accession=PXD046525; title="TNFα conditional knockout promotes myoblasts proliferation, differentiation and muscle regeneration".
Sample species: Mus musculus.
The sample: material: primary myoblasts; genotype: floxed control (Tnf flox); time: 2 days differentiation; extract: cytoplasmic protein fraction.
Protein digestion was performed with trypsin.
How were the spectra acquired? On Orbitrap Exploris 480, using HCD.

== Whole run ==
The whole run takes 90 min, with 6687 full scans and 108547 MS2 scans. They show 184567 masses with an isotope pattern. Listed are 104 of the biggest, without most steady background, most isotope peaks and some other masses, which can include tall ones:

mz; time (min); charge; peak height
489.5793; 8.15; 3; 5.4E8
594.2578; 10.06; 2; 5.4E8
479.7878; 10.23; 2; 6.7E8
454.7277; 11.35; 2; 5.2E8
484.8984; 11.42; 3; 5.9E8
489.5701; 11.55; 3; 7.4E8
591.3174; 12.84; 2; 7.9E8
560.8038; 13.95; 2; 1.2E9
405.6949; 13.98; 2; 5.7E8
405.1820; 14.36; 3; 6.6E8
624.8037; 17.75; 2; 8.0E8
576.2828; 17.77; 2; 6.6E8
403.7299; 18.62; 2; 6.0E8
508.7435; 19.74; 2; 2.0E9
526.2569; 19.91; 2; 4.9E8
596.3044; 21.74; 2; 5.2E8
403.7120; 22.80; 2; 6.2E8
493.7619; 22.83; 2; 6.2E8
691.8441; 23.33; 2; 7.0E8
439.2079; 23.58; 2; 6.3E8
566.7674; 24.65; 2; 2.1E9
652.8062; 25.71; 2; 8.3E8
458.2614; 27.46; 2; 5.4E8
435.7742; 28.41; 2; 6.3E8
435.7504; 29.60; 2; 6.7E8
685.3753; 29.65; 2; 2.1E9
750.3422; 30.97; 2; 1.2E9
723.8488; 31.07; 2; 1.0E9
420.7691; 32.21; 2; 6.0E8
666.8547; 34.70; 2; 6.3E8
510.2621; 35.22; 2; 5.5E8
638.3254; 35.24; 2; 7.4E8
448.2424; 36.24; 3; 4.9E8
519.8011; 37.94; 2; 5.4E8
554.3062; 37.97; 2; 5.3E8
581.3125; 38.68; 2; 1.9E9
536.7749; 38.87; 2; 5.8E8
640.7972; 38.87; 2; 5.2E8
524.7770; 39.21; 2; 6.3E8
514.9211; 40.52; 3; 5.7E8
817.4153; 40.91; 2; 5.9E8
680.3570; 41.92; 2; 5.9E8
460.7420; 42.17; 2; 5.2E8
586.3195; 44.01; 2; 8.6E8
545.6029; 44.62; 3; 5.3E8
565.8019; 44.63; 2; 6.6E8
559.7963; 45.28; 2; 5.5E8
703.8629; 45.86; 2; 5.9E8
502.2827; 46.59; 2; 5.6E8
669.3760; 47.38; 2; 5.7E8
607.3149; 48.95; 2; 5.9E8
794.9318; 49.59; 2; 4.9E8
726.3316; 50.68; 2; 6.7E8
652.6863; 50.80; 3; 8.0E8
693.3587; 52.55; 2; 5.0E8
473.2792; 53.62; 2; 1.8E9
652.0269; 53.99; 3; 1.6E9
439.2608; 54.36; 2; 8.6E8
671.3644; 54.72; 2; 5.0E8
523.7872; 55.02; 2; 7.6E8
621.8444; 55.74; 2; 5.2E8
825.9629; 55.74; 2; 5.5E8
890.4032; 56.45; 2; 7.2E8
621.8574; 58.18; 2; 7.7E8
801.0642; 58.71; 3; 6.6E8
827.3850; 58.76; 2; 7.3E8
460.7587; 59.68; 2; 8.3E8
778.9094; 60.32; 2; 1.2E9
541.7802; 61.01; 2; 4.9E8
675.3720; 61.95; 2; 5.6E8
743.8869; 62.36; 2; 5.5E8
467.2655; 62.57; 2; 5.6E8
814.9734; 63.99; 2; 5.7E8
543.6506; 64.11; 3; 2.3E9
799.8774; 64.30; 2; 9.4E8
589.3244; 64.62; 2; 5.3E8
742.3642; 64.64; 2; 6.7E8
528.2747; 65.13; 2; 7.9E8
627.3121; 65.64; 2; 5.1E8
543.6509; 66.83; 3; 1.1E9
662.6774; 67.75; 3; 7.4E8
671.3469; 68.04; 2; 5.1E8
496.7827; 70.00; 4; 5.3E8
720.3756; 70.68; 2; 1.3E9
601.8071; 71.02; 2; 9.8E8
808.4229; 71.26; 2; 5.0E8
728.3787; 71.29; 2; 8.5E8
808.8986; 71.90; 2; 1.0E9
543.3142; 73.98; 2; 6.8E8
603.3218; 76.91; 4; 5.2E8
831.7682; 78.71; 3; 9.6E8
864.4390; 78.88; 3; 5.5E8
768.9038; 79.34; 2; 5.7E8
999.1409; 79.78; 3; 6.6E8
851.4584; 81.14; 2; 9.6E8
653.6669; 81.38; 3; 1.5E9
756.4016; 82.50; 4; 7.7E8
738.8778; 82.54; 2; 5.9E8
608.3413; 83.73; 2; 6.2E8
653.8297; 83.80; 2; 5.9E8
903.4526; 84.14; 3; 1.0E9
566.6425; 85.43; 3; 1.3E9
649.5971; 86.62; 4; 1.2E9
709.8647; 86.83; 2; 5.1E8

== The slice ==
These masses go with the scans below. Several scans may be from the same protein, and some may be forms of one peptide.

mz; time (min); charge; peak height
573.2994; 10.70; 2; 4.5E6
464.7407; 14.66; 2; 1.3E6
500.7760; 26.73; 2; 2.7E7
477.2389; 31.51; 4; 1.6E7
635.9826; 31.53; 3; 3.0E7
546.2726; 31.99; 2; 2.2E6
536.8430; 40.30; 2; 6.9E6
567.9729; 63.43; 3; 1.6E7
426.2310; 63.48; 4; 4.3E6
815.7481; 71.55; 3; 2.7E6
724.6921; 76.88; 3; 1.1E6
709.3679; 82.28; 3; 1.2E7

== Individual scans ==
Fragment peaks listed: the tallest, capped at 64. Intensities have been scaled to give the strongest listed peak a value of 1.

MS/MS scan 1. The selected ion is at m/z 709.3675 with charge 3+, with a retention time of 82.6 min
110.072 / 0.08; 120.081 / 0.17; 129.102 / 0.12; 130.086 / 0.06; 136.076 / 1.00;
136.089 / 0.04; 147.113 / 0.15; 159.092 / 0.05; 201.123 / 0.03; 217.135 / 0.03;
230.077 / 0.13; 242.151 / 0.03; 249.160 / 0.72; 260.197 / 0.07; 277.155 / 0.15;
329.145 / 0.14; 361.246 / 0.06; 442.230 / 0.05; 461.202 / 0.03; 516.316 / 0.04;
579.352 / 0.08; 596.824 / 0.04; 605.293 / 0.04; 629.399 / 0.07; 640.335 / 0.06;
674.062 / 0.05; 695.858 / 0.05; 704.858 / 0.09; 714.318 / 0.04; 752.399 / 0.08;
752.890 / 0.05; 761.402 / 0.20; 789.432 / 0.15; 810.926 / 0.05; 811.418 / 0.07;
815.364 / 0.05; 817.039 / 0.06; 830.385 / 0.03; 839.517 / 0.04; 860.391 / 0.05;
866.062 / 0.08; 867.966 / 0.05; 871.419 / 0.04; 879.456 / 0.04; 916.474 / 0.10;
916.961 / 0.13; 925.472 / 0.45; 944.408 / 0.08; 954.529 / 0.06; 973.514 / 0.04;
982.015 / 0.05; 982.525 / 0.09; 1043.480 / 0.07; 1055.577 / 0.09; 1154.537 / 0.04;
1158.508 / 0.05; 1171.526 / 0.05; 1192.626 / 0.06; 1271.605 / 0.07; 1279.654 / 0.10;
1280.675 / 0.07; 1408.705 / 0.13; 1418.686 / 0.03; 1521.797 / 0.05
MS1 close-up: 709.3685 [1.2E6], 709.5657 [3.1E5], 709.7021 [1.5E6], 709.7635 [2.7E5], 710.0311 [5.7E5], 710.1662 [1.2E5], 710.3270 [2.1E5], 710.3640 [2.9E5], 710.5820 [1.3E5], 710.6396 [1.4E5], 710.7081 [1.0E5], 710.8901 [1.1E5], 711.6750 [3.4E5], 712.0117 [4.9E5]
Ranking:
1. YLN[Deamidated]NVIESHTDFIFATIK: 80%
2. YLNN[Deamidated]VIESHTDFIFATIK: 15%
Too few site-determining ions to place the modification firmly.
From: Isoleucine--tRNA ligase, cytoplasmic (Iars1, Q8BU30)
Assignments (best match): 110.072 = Imm-H | 120.081 = Imm-F | 129.102 = y1-H2O | 130.086 = y1-NH3 | 136.076 = Imm-Y | 147.113 = y1 | 230.077 = internal-N[Deamidated]N | 249.160 = a2 | 260.197 = y2 | 277.155 = b2 | 329.145 = internal-N[Deamidated]NV | 361.246 = y3 | 442.230 = internal-LN[Deamidated]NV | 579.352 = y5 | 596.824 = y10++ | 605.293 = b5 | 640.335 = y11++ | 695.858 = y12-H2O++ | 704.858 = y12++ | 752.399 = y13-H2O++ | 752.890 = y13-NH3++ | 761.402 = y13++ | 810.926 = y14++ | 830.385 = b7-NH3 | 867.966 = y15++ | 916.474 = y16-H2O++ | 916.961 = y16-NH3++ | 925.472 = y16++ | 954.529 = y8 | 982.015 = y17++ | 982.525 = y17++ isotope | 1055.577 = y9 | 1154.537 = b10-H2O | 1192.626 = y10 | 1279.654 = y11 | 1408.705 = y12 | 1521.797 = y13

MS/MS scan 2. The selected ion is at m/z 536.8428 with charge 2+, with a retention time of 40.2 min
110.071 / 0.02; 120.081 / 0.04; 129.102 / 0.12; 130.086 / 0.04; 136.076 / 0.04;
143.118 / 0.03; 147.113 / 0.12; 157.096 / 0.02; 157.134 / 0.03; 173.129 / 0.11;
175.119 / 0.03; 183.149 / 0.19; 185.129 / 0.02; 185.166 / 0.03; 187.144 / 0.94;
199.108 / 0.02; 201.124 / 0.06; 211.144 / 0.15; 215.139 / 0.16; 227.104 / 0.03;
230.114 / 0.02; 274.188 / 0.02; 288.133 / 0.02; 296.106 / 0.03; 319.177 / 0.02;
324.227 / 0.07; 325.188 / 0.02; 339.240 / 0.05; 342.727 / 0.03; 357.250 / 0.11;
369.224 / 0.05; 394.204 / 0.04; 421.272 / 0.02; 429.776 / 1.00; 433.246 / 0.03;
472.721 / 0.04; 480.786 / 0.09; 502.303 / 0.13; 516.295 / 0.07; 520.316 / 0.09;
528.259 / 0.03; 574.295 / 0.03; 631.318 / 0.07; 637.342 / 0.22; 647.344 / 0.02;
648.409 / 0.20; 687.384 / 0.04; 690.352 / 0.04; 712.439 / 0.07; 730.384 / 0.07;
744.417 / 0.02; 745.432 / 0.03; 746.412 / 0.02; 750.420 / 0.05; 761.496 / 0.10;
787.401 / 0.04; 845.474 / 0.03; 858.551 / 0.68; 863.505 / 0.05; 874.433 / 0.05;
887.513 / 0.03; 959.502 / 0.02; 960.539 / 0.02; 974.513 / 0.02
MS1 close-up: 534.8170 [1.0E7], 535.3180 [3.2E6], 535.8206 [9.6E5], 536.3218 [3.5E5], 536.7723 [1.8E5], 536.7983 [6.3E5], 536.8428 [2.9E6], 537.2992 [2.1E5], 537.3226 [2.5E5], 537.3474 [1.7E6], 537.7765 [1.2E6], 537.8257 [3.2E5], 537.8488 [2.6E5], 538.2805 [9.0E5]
Ranking:
1. TIPIKYPLK: 99%
From: Isoleucine--tRNA ligase, cytoplasmic (Iars1, Q8BU30)
Assignments: 129.102 = y1-H2O | 130.086 = y1-NH3 | 136.076 = Imm-Y | 147.113 = y1 | 183.149 = internal-IP-CO | 187.144 = a2 | 211.144 = internal-IP | 215.139 = b2 | 324.227 = internal-IPI | 339.240 = y3-H2O | 357.250 = y3 | 429.776 = y7++ | 502.303 = y4-H2O | 520.316 = y4 | 648.409 = y5 | 712.439 = internal-PIKYPL | 761.496 = y6 | 858.551 = y7

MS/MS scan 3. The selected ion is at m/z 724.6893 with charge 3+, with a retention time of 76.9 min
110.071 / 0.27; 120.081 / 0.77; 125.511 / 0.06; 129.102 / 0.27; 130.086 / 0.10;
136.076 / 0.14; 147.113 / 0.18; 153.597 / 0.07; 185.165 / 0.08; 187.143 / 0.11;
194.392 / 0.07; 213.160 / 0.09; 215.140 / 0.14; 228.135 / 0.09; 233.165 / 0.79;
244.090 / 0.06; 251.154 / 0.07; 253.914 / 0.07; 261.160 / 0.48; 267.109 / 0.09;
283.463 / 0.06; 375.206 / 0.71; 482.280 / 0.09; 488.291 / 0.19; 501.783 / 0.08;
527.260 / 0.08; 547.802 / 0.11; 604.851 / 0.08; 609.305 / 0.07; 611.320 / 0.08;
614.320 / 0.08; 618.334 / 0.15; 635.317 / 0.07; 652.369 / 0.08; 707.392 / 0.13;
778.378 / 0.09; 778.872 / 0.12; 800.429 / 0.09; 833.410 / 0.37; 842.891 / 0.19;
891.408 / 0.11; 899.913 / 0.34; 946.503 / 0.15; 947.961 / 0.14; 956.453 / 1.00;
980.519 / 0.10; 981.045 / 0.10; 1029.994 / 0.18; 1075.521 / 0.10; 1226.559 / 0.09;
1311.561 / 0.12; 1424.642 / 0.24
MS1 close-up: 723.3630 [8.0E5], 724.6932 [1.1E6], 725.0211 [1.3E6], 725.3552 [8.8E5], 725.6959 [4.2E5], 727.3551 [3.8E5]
Ranking:
1. LFLNETQTQEITEDIPMK + a sodium ion in place of a proton (+21.982 Da) (site open): 90%
From: Isoleucine--tRNA ligase, cytoplasmic (Iars1, Q8BU30)
Assignments: 120.081 = Imm-F | 129.102 = y1-H2O | 130.086 = y1-NH3 | 147.113 = y1 | 187.143 = internal-IT-CO | 215.140 = internal-IT | 228.135 = internal-LN | 233.165 = a2 | 261.160 = b2 | 375.206 = y3 | 488.291 = b4 | 778.378 = y13++ | 833.410 = y7 | 842.891 = y14++ | 891.408 = y15-NH3++ | 899.913 = y15++ | 946.503 = y8 | 956.453 = y16++ | 1029.994 = y17++ | 1226.559 = b10

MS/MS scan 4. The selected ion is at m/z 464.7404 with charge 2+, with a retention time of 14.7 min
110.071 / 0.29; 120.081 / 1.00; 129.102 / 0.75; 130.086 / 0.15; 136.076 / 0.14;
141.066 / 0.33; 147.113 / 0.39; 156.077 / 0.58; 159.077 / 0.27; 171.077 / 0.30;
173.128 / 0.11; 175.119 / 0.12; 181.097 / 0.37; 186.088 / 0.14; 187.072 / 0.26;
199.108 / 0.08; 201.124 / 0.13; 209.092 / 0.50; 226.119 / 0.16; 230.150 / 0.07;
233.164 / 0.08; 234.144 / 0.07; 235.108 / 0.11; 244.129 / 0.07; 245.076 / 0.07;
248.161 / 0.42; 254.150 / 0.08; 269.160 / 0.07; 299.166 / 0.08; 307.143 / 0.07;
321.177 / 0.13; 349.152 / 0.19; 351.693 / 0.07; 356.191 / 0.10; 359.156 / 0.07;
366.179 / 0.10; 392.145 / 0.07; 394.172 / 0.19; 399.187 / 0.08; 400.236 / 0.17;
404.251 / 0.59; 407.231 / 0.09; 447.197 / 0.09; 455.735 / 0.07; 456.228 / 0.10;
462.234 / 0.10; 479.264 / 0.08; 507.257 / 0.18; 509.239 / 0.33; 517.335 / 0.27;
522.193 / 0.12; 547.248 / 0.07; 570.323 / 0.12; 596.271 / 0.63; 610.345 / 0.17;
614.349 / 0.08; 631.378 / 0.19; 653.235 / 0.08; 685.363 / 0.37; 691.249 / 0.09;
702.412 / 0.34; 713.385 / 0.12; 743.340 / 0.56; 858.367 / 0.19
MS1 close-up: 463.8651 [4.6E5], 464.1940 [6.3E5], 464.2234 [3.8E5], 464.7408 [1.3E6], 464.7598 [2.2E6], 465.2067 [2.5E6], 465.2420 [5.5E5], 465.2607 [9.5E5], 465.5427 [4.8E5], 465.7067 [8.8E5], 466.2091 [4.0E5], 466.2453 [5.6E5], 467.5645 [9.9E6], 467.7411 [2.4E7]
Ranking:
1. DKDTLSIH: 85%
2. something unlisted: 15%
From: Isoleucine--tRNA ligase, cytoplasmic (Iars1, Q8BU30)
Assignments: 110.071 = Imm-H | 156.077 = y1 | 226.119 = b2-H2O | 244.129 = b2 | 269.160 = y2 | 356.191 = y3 | 359.156 = b3 | 407.231 = y7++ | 455.735 = precursor-H2O++ | 456.228 = precursor-NH3++ | 570.323 = y5

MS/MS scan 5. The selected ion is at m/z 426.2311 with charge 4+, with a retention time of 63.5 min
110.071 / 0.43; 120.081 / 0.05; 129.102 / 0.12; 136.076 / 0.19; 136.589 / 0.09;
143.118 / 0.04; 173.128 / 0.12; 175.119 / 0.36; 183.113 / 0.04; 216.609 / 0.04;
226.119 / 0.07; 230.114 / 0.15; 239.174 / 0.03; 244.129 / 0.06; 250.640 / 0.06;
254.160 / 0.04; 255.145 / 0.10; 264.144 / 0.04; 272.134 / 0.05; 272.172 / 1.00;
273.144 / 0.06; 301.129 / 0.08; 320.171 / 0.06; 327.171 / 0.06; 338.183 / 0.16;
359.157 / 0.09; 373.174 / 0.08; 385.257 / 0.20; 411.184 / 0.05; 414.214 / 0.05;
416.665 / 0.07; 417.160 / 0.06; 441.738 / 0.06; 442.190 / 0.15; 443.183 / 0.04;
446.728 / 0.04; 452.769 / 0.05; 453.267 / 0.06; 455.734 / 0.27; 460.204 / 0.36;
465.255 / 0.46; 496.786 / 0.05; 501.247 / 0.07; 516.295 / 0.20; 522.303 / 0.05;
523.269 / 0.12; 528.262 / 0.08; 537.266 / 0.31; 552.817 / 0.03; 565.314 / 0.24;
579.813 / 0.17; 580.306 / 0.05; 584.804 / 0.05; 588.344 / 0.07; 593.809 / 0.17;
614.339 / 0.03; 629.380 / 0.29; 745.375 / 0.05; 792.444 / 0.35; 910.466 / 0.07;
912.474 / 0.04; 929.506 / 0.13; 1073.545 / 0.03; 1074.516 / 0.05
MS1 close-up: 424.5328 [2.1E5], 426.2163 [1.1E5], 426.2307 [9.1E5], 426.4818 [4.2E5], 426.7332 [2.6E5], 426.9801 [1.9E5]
Relative to scan 4, the neutral mass is about 773.43 Da heavier. Recurring here: scan 4's b2 and b3. Moved by the same mass: that scan's y1 to 929.506 (y7 here).
Ranking:
1. DKDTLSIHYLMLPR: 98%
From: Isoleucine--tRNA ligase, cytoplasmic (Iars1, Q8BU30)
Assignments: 110.071 = Imm-H | 136.076 = Imm-Y | 136.589 = y2++ | 175.119 = y1 | 226.119 = b2-H2O | 244.129 = b2 | 254.160 = y2-H2O | 255.145 = y2-NH3 | 272.172 = y2 | 301.129 = internal-HY | 320.171 = internal-SIH-H2O | 338.183 = internal-SIH | 359.157 = b3 | 385.257 = y3 | 414.214 = internal-IHY | 442.190 = b4-H2O | 446.728 = b8-H2O++ | 455.734 = b8++ | 460.204 = b4 | 465.255 = y7++ | 501.247 = internal-SIHY | 516.295 = y4 | 528.262 = b9-H2O++ | 537.266 = b9++ | 565.314 = y9++ | 584.804 = b10-H2O++ | 593.809 = b10++ | 629.380 = y5 | 792.444 = y6 | 910.466 = b8 | 912.474 = y7-NH3 | 929.506 = y7

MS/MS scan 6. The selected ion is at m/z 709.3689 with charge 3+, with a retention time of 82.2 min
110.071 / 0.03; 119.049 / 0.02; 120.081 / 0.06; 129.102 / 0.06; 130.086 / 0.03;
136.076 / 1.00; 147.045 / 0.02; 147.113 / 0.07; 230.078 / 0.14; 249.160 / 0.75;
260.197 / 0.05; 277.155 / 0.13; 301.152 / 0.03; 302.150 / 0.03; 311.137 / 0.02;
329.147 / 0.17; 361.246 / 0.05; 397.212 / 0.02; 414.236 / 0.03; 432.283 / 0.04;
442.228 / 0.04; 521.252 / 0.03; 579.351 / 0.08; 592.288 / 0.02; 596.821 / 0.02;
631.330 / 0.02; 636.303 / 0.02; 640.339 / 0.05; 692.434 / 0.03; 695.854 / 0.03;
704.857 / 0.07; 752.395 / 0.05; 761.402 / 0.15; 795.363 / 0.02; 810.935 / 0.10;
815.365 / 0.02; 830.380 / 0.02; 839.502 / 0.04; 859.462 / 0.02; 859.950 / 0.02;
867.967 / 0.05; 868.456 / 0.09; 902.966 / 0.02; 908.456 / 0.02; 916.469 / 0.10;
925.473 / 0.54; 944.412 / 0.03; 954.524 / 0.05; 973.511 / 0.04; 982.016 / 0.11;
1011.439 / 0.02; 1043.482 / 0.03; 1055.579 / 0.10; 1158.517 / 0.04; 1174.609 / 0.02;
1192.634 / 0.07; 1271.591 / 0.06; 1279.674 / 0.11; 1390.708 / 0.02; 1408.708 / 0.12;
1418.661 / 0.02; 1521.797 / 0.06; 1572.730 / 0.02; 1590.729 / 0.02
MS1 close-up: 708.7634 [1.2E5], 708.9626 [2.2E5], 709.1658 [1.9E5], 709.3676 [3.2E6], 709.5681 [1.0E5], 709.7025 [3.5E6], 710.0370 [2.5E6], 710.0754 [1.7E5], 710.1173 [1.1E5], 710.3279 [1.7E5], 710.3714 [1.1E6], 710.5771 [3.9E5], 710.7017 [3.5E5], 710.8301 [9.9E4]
Ranking:
1. YLNN[Deamidated]VIESHTDFIFATIK: 55%
2. YLN[Deamidated]NVIESHTDFIFATIK: 45%
Too few site-determining ions to place the modification firmly.
From: Isoleucine--tRNA ligase, cytoplasmic (Iars1, Q8BU30)
Assignments (best match): 110.071 = Imm-H | 120.081 = Imm-F | 129.102 = y1-H2O | 130.086 = y1-NH3 | 136.076 = Imm-Y | 147.113 = y1 | 230.078 = internal-NN[Deamidated] | 249.160 = a2 | 260.197 = y2 | 277.155 = b2 | 329.147 = internal-NN[Deamidated]V | 361.246 = y3 | 432.283 = y4 | 442.228 = internal-LNN[Deamidated]V | 579.351 = y5 | 596.821 = y10++ | 631.330 = y11-H2O++ | 640.339 = y11++ | 692.434 = y6 | 695.854 = y12-H2O++ | 704.857 = y12++ | 752.395 = y13-H2O++ | 761.402 = y13++ | 810.935 = y14++ | 839.502 = y7 | 868.456 = y15++ | 916.469 = y16-H2O++ | 925.473 = y16++ | 954.524 = y8 | 982.016 = y17++ | 1055.579 = y9 | 1192.634 = y10 | 1279.674 = y11 | 1390.708 = y12-H2O | 1408.708 = y12 | 1521.797 = y13

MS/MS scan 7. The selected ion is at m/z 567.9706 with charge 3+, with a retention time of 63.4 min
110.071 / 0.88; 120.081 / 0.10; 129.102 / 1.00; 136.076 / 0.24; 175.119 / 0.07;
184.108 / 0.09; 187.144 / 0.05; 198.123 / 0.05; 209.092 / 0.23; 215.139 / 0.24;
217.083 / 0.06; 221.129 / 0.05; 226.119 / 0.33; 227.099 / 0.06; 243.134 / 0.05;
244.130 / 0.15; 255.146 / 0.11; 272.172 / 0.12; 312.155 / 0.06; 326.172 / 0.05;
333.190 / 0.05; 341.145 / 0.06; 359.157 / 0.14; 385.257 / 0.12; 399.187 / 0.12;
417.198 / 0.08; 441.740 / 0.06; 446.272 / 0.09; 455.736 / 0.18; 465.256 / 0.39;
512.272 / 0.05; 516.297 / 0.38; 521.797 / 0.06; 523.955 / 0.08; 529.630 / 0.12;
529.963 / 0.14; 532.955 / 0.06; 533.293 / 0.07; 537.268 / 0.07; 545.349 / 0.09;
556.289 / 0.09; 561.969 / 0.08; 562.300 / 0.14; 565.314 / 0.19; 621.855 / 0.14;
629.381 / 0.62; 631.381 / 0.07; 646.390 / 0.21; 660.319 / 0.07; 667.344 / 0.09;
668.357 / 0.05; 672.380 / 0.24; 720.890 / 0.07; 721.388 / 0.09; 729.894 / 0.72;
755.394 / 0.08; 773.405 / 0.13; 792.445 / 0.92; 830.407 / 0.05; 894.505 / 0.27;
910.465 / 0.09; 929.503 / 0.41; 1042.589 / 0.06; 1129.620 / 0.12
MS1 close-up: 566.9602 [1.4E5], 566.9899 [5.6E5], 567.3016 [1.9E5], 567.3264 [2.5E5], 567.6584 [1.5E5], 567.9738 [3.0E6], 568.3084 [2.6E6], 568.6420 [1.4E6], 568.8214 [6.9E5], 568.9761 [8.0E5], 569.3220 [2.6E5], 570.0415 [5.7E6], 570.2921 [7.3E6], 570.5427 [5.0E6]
Same neutral mass as scan 5, in a different charge state and at about the same time. The peaks in common include scan 5's y2, y3, y4, y5, y6, y7, y7++ and y9++.
Ranking:
1. DKDTLSIHYLMLPR: 99%
From: Isoleucine--tRNA ligase, cytoplasmic (Iars1, Q8BU30)
Assignments: 110.071 = Imm-H | 136.076 = Imm-Y | 175.119 = y1 | 187.144 = internal-TL-CO | 215.139 = internal-TL | 217.083 = internal-DT | 226.119 = b2-H2O | 244.130 = b2 | 255.146 = y2-NH3 | 272.172 = y2 | 341.145 = b3-H2O | 359.157 = b3 | 385.257 = y3 | 417.198 = internal-DTLS | 455.736 = b8++ | 465.256 = y7++ | 516.297 = y4 | 521.797 = y8++ | 529.630 = y13+++ | 529.963 = y13+++ isotope | 537.268 = b9++ | 561.969 = precursor-H2O+++ | 562.300 = precursor-NH3+++ | 565.314 = y9++ | 621.855 = y10++ | 629.381 = y5 | 660.319 = b6 | 672.380 = y11++ | 720.890 = y12-H2O++ | 721.388 = y12-H2O++ isotope | 729.894 = y12++ | 755.394 = b7-H2O | 773.405 = b7 | 792.445 = y6 | 910.465 = b8 | 929.503 = y7 | 1042.589 = y8 | 1129.620 = y9
Probable second peptide in the scan: EITFTVLASR (2+), giving 243.134 = b2 | 333.190 = y3 | 446.272 = y4 | 646.390 = y6 | 894.505 = y8

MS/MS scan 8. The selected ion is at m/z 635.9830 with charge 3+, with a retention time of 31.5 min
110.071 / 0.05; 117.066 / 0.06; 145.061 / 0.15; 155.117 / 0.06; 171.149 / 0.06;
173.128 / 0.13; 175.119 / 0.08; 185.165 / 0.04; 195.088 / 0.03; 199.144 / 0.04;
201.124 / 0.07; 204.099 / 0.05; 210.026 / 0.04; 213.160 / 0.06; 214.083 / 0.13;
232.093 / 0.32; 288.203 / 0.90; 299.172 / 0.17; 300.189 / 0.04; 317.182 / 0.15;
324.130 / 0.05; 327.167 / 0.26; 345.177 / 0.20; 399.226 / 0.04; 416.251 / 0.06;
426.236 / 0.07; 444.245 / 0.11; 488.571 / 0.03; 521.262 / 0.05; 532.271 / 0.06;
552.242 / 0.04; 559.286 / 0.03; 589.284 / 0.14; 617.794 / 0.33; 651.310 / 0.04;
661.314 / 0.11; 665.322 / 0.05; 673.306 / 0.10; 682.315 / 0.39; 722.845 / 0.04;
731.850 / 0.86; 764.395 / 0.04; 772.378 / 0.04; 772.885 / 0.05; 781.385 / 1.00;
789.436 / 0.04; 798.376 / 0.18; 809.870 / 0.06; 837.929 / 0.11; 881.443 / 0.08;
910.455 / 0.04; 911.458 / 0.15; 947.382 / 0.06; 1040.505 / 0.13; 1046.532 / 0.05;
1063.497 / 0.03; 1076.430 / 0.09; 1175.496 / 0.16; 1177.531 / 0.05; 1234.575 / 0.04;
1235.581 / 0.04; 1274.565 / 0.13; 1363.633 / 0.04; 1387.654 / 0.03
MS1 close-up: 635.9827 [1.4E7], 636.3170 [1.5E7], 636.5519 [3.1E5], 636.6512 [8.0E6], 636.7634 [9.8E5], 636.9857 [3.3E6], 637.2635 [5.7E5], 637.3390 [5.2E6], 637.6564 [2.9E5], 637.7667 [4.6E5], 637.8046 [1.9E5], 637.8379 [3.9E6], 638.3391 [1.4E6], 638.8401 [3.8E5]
Ranking:
1. SGSIVVEGHELHEEDIR: 99%
From: Isoleucine--tRNA ligase, cytoplasmic (Iars1, Q8BU30)
Assignments: 110.071 = Imm-H | 117.066 = a2 | 145.061 = b2 | 171.149 = internal-VV-CO | 173.128 = internal-SI-CO | 175.119 = y1 | 185.165 = internal-IV-CO | 195.088 = internal-GH | 199.144 = internal-VV | 201.124 = internal-SI | 204.099 = a3 | 213.160 = internal-IV | 214.083 = b3-H2O | 232.093 = b3 | 288.203 = y2 | 300.189 = internal-SIV | 317.182 = a4 | 324.130 = internal-EGH | 327.167 = b4-H2O | 345.177 = b4 | 416.251 = a5 | 426.236 = b5-H2O | 444.245 = b5 | 532.271 = y4 | 589.284 = y9++ | 617.794 = y10++ | 661.314 = y5 | 673.306 = y11-H2O++ | 682.315 = y11++ | 722.845 = y12-H2O++ | 731.850 = y12++ | 772.378 = y13-H2O++ | 772.885 = y13-H2O++ isotope | 781.385 = y13++ | 798.376 = y6 | 809.870 = b15++ | 837.929 = y14++ | 881.443 = y15++ | 911.458 = y7 | 1040.505 = y8 | 1234.575 = y10 | 1235.581 = y10 isotope | 1363.633 = y11

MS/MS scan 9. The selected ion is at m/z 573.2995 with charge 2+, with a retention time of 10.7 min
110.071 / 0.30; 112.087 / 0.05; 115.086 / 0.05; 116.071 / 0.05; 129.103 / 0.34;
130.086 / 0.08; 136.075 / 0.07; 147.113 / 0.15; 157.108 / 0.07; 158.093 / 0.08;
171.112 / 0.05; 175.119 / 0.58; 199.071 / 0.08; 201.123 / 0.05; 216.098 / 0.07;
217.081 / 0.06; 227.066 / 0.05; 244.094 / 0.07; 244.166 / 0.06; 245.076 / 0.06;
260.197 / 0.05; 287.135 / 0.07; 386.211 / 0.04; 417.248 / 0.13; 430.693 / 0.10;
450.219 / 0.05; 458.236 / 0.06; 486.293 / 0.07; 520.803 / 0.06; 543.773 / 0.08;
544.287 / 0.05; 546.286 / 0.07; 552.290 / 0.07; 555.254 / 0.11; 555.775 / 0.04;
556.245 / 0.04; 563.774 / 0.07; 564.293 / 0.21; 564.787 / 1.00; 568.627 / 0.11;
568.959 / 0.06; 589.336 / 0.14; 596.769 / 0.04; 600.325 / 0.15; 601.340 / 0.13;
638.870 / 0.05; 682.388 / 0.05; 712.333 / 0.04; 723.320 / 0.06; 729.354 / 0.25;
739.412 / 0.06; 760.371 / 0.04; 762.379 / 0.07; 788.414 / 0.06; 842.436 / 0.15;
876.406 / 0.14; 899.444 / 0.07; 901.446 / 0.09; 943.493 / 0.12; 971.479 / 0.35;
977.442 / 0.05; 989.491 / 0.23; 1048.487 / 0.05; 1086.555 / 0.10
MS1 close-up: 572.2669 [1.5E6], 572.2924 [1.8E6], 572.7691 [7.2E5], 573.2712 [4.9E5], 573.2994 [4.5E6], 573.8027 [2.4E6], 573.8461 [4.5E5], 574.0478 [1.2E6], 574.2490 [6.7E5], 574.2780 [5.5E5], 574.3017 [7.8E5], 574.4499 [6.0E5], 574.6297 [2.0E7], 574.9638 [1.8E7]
Ranking:
1. RLSNEELER: 90%
From: Isoleucine--tRNA ligase, cytoplasmic (Iars1, Q8BU30)
Assignments: 112.087 = Imm-R-NH3 | 157.108 = y1-H2O | 158.093 = y1-NH3 | 175.119 = y1 | 201.123 = internal-LS | 216.098 = internal-NE-CO | 244.094 = internal-NE | 287.135 = y2-NH3 | 417.248 = y3 | 546.286 = y4 | 564.293 = precursor-H2O++ | 564.787 = precursor-NH3++ | 712.333 = b6-NH3 | 729.354 = b6 | 842.436 = b7 | 876.406 = y7 | 971.479 = b8 | 989.491 = y8

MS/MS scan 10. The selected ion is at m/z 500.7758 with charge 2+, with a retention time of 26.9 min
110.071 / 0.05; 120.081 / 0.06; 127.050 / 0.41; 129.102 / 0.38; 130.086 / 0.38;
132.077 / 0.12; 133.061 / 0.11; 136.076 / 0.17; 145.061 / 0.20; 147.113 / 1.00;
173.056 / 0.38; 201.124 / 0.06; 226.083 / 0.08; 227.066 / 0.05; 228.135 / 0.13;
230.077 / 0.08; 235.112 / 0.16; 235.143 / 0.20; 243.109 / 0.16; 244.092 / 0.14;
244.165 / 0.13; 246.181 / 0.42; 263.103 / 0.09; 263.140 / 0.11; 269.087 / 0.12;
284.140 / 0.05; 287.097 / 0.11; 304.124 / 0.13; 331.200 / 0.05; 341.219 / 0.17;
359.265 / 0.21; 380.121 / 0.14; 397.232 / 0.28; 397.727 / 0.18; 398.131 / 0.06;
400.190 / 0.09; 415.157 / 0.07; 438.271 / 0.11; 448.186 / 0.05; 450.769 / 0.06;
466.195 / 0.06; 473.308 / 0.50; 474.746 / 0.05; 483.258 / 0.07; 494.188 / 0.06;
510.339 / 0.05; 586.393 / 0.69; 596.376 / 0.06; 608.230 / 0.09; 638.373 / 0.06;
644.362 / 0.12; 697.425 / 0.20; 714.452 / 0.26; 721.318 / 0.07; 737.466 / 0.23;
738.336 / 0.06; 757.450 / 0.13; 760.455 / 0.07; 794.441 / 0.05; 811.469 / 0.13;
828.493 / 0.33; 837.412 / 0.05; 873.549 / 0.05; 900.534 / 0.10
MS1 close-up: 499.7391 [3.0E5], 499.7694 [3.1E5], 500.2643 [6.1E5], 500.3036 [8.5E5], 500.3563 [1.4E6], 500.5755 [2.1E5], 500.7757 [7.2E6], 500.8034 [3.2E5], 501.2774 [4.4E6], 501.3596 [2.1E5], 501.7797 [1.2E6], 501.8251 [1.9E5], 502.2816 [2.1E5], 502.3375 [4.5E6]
Ranking:
1. GDNQLNLVK: 99%
From: Isoleucine--tRNA ligase, cytoplasmic (Iars1, Q8BU30)
Assignments: 129.102 = y1-H2O | 130.086 = y1-NH3 | 145.061 = a2 | 147.113 = y1 | 173.056 = b2 | 228.135 = internal-LN | 230.077 = internal-DN | 243.109 = internal-NQ | 246.181 = y2 | 269.087 = b3-H2O | 287.097 = b3 | 341.219 = internal-LNL | 359.265 = y3 | 398.131 = b4-NH3 | 415.157 = b4 | 473.308 = y4 | 586.393 = y5 | 697.425 = y6-NH3 | 714.452 = y6 | 738.336 = b7-NH3 | 811.469 = y7-NH3 | 828.493 = y7 | 837.412 = b8-NH3

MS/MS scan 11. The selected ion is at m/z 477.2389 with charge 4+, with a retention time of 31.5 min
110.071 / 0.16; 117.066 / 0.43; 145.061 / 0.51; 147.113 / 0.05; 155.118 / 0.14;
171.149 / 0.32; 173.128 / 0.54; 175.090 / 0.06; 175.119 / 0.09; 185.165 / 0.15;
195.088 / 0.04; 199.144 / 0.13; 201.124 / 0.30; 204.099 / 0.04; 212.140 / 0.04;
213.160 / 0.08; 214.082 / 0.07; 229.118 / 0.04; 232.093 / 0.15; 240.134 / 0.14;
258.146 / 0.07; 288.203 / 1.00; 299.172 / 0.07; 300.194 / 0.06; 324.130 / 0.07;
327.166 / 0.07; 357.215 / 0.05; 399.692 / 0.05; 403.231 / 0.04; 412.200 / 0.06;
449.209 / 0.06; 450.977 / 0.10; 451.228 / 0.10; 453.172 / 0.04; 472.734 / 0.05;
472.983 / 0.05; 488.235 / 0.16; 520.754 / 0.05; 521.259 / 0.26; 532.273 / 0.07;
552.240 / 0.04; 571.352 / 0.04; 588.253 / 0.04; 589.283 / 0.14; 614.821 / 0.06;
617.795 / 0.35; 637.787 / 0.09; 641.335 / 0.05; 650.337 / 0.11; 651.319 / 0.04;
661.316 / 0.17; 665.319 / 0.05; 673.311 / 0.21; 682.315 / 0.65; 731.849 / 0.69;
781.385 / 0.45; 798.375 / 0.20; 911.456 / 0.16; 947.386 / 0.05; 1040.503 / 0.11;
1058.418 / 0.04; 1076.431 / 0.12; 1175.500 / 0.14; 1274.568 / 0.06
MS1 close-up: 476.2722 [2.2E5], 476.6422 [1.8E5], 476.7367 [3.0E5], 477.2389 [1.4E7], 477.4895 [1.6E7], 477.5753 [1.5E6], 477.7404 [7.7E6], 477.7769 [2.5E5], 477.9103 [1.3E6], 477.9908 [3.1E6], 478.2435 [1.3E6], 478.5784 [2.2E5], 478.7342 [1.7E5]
The same neutral mass as scan 8, in a different charge state and at about the same time. The peaks in common include that scan's y6, y7, y8, y9++, y10++, y11++, y12++ and y13++.
Ranking:
1. SGSIVVEGHELHEEDIR: 99%
From: Isoleucine--tRNA ligase, cytoplasmic (Iars1, Q8BU30)
Assignments: 110.071 = Imm-H | 117.066 = a2 | 145.061 = b2 | 171.149 = internal-VV-CO | 173.128 = internal-SI-CO | 175.119 = y1 | 185.165 = internal-IV-CO | 195.088 = internal-GH | 199.144 = internal-VV | 201.124 = internal-SI | 204.099 = a3 | 213.160 = internal-IV | 214.082 = b3-H2O | 229.118 = internal-VE | 232.093 = b3 | 240.134 = internal-GSI-H2O | 258.146 = internal-GSI | 288.203 = y2 | 300.194 = internal-SIV | 324.130 = internal-EGH | 327.166 = b4-H2O | 357.215 = internal-GSIV | 399.692 = y6++ | 403.231 = y3 | 412.200 = y10+++ | 453.172 = internal-EGHE | 472.734 = precursor-H2O++++ | 472.983 = precursor-NH3++++ | 488.235 = y12+++ | 520.754 = y8++ | 521.259 = y13+++ | 532.273 = y4 | 589.283 = y9++ | 617.795 = y10++ | 661.316 = y5 | 673.311 = y11-H2O++ | 682.315 = y11++ | 731.849 = y12++ | 781.385 = y13++ | 798.375 = y6 | 911.456 = y7 | 1040.503 = y8

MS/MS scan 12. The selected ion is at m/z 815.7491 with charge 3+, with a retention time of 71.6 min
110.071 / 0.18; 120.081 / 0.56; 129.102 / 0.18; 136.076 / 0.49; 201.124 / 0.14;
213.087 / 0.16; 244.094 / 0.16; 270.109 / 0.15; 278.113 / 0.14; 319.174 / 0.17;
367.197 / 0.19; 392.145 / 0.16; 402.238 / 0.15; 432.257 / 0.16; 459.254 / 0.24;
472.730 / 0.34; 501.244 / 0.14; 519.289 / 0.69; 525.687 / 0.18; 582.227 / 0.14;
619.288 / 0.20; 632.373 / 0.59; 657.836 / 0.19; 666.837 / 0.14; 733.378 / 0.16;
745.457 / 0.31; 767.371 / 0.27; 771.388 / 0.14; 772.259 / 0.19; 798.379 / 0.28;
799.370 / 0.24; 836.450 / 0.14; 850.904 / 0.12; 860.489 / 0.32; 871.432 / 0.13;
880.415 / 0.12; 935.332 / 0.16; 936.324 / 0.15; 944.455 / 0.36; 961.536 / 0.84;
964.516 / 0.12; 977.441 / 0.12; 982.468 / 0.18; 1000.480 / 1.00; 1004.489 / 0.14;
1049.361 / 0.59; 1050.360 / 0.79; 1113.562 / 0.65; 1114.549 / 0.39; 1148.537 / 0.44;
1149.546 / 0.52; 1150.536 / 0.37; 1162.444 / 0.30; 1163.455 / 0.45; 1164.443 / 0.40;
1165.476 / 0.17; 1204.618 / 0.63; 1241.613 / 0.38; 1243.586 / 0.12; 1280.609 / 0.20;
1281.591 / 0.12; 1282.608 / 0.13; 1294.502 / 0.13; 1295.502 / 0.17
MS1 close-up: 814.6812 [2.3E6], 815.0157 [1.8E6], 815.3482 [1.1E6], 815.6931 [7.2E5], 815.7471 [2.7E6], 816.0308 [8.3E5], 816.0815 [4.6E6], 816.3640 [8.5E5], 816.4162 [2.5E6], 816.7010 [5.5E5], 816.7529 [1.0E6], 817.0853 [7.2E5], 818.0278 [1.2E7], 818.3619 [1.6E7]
Ranking:
1. LSVFHGETEIQN[Deamidated]QTDLLSLSGR: 85%
2. LSVFHGETEIQNQ[Deamidated]TDLLSLSGR: 15%
Too few site-determining ions to place the modification firmly.
From: Isoleucine--tRNA ligase, cytoplasmic (Iars1, Q8BU30)
Assignments (best match): 110.071 = Imm-H | 120.081 = Imm-F | 201.124 = b2 | 244.094 = internal-QN[Deamidated] | 319.174 = y3 | 432.257 = y4 | 519.289 = y5 | 632.373 = y6 | 657.836 = y12-H2O++ | 666.837 = y12++ | 745.457 = y7 | 850.904 = b15++ | 860.489 = y8 | 871.432 = b8 | 961.536 = y9 | 982.468 = b9-H2O | 1000.480 = b9 | 1113.562 = b10 | 1114.549 = y20-NH3++ | 1204.618 = y11 | 1241.613 = b11

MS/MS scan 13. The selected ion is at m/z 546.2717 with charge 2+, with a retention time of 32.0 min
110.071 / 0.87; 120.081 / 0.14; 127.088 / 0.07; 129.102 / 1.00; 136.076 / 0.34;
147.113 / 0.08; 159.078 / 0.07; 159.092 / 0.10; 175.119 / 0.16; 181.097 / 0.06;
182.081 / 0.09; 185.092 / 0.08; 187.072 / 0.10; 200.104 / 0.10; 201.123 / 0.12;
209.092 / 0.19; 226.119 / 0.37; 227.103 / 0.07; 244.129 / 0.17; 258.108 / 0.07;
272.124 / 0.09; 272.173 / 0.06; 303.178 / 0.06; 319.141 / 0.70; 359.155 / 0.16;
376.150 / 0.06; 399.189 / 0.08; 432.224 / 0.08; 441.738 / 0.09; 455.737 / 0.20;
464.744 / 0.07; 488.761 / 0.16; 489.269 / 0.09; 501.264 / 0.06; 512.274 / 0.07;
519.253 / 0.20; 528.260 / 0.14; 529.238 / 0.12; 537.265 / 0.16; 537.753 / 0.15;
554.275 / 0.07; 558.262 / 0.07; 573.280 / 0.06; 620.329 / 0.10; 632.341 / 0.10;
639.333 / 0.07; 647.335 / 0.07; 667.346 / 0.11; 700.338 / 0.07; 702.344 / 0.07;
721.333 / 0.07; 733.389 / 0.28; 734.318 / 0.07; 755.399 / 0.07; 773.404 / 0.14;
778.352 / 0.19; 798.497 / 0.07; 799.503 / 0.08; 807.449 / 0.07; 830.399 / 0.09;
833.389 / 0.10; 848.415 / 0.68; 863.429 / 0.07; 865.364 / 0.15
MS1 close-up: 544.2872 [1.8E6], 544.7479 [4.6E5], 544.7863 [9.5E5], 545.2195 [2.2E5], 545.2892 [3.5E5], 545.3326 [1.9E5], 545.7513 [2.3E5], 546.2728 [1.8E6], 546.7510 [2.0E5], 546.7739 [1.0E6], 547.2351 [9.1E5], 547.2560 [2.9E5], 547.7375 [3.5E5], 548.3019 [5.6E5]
Relative to scan 4, the neutral mass is about 163.06 Da heavier. Shared peaks include scan 4's b2 and b3. Shifted by that mass, divided by the ion's charge: scan 4's y1 to 319.141 (y2 here), y2 to 432.224 (y3 here), y3 to 519.253 (y4 here), y5 to 733.389 (y6 here), y7++ to 488.761 (y8++ here).
Ranking:
1. DKDTLSIHY: 99%
From: Isoleucine--tRNA ligase, cytoplasmic (Iars1, Q8BU30)
Assignments: 110.071 = Imm-H | 136.076 = Imm-Y | 182.081 = y1 | 201.123 = internal-LS | 226.119 = b2-H2O | 227.103 = b2-NH3 | 244.129 = b2 | 319.141 = y2 | 359.155 = b3 | 432.224 = y3 | 455.737 = b8++ | 488.761 = y8++ | 519.253 = y4 | 537.265 = precursor-H2O++ | 537.753 = precursor-NH3++ | 632.341 = y5 | 733.389 = y6 | 755.399 = b7-H2O | 773.404 = b7 | 830.399 = y7-H2O | 848.415 = y7

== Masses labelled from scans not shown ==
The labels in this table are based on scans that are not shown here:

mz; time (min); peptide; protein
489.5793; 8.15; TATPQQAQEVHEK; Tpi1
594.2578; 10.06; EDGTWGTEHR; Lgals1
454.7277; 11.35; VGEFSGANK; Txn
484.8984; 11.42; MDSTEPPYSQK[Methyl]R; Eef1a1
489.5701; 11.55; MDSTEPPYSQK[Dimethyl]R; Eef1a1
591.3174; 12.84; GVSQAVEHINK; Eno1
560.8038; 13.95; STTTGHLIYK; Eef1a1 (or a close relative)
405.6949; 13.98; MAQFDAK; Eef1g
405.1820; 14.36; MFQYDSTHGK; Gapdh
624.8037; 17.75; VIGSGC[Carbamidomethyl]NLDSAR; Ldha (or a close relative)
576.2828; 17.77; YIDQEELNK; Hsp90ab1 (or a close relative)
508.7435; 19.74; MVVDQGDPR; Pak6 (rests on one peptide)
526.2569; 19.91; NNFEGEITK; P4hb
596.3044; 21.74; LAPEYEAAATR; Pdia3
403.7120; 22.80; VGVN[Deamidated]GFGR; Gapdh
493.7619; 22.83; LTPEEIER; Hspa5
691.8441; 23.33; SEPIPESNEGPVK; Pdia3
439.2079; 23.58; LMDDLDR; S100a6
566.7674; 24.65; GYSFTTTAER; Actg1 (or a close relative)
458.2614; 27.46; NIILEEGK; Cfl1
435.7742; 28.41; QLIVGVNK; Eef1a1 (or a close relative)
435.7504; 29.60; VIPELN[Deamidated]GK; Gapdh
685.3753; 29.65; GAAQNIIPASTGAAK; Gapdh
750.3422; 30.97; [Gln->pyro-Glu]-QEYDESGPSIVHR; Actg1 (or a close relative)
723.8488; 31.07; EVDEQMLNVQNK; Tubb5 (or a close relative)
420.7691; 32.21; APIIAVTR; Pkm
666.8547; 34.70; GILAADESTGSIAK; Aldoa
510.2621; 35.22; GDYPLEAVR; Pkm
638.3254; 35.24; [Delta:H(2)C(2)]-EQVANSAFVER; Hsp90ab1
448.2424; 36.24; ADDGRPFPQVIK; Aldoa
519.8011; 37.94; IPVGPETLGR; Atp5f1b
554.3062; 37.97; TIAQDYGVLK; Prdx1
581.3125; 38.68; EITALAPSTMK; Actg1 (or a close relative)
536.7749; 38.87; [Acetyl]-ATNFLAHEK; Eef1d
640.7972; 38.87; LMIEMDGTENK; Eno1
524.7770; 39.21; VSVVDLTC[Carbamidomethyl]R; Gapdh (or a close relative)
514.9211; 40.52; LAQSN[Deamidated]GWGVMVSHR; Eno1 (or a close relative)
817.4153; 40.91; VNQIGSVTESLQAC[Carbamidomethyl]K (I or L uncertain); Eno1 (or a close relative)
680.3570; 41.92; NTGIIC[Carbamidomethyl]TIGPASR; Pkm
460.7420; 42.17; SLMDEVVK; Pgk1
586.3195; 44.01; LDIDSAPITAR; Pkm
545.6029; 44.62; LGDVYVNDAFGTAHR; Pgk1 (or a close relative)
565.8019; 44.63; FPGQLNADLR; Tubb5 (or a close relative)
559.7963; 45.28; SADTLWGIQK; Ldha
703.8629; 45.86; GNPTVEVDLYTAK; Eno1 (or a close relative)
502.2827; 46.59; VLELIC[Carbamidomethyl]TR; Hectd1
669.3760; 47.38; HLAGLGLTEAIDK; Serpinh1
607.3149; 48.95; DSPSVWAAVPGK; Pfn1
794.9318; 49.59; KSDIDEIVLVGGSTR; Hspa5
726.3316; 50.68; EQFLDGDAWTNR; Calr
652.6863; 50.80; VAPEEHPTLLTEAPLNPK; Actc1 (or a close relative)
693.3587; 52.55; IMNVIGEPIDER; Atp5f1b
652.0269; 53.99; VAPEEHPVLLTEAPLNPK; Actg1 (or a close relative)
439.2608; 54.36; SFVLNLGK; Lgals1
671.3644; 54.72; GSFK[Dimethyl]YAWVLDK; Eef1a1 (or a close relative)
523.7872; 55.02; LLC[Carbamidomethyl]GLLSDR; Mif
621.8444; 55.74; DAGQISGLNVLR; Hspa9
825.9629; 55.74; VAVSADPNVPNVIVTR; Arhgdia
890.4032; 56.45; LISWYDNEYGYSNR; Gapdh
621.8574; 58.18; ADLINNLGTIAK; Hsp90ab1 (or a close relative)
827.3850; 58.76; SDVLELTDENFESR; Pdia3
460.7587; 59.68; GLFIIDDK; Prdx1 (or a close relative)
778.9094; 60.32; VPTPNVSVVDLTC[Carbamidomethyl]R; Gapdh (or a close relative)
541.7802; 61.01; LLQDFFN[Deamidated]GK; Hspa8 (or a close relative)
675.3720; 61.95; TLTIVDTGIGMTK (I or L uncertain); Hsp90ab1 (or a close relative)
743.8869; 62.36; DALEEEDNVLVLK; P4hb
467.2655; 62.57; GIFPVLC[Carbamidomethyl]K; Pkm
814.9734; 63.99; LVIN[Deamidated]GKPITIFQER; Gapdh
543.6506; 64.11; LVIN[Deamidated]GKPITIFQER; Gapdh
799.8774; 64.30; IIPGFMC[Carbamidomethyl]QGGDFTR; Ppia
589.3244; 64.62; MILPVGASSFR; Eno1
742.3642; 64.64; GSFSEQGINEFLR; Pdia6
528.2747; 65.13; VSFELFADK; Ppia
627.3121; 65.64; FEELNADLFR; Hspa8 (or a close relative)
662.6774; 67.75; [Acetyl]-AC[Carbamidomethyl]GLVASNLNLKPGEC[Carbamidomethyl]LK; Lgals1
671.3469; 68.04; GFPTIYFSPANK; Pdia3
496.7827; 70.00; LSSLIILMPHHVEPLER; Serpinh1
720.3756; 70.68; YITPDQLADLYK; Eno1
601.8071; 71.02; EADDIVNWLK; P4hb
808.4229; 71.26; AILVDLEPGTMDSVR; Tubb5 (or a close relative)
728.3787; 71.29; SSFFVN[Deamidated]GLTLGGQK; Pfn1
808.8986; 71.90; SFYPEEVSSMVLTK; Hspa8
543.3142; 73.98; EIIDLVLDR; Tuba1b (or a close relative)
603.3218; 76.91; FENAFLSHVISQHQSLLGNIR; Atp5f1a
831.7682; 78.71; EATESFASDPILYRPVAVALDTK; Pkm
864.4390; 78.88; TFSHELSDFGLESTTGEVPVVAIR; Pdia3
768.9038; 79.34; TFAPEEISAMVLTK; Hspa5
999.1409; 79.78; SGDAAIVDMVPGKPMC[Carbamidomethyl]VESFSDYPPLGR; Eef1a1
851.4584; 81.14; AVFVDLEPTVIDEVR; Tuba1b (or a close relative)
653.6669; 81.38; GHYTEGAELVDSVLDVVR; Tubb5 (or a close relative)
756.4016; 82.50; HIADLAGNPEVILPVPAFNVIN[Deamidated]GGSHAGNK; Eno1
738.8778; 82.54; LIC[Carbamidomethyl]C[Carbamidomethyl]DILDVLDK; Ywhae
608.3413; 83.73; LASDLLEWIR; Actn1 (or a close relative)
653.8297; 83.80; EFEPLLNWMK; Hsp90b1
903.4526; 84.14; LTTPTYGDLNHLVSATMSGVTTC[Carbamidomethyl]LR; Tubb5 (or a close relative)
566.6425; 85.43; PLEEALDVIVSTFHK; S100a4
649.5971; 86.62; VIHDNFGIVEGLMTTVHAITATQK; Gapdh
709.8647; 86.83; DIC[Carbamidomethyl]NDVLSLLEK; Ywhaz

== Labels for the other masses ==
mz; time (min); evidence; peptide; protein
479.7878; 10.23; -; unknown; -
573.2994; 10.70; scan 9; RLSNEELER; Iars1
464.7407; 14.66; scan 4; DKDTLSIH; Iars1
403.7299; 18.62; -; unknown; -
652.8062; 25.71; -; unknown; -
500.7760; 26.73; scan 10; GDNQLNLVK; Iars1
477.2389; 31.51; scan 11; SGSIVVEGHELHEEDIR; Iars1
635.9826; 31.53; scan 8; SGSIVVEGHELHEEDIR; Iars1
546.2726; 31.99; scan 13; DKDTLSIHY; Iars1
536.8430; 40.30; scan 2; TIPIKYPLK; Iars1
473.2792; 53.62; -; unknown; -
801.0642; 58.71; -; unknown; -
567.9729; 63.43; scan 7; DKDTLSIHYLMLPR; Iars1
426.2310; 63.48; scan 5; DKDTLSIHYLMLPR; Iars1
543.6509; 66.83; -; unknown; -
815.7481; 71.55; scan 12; LSVFHGETEIQN[Deamidated]QTDLLSLSGR (site uncertain); Iars1
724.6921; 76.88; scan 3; LFLNETQTQEITEDIPMK with a sodium ion in place of a proton (+21.982 Da); the site is not settled; Iars1
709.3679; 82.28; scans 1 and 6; YLN[Deamidated]NVIESHTDFIFATIK (site uncertain); Iars1

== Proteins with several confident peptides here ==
- Scans 1, 2, 3, 4, 5, 6, 7, 8, 9, 10, 11, 12 and 13: 10 peptides of Isoleucine--tRNA ligase, cytoplasmic (Iars1, Q8BU30). These scans cover residues 795-808, 840-848, 918-926, 930-946, 1021-1038, 1105-1113, 1129-1150 and 1227-1244 of its 1262 residues.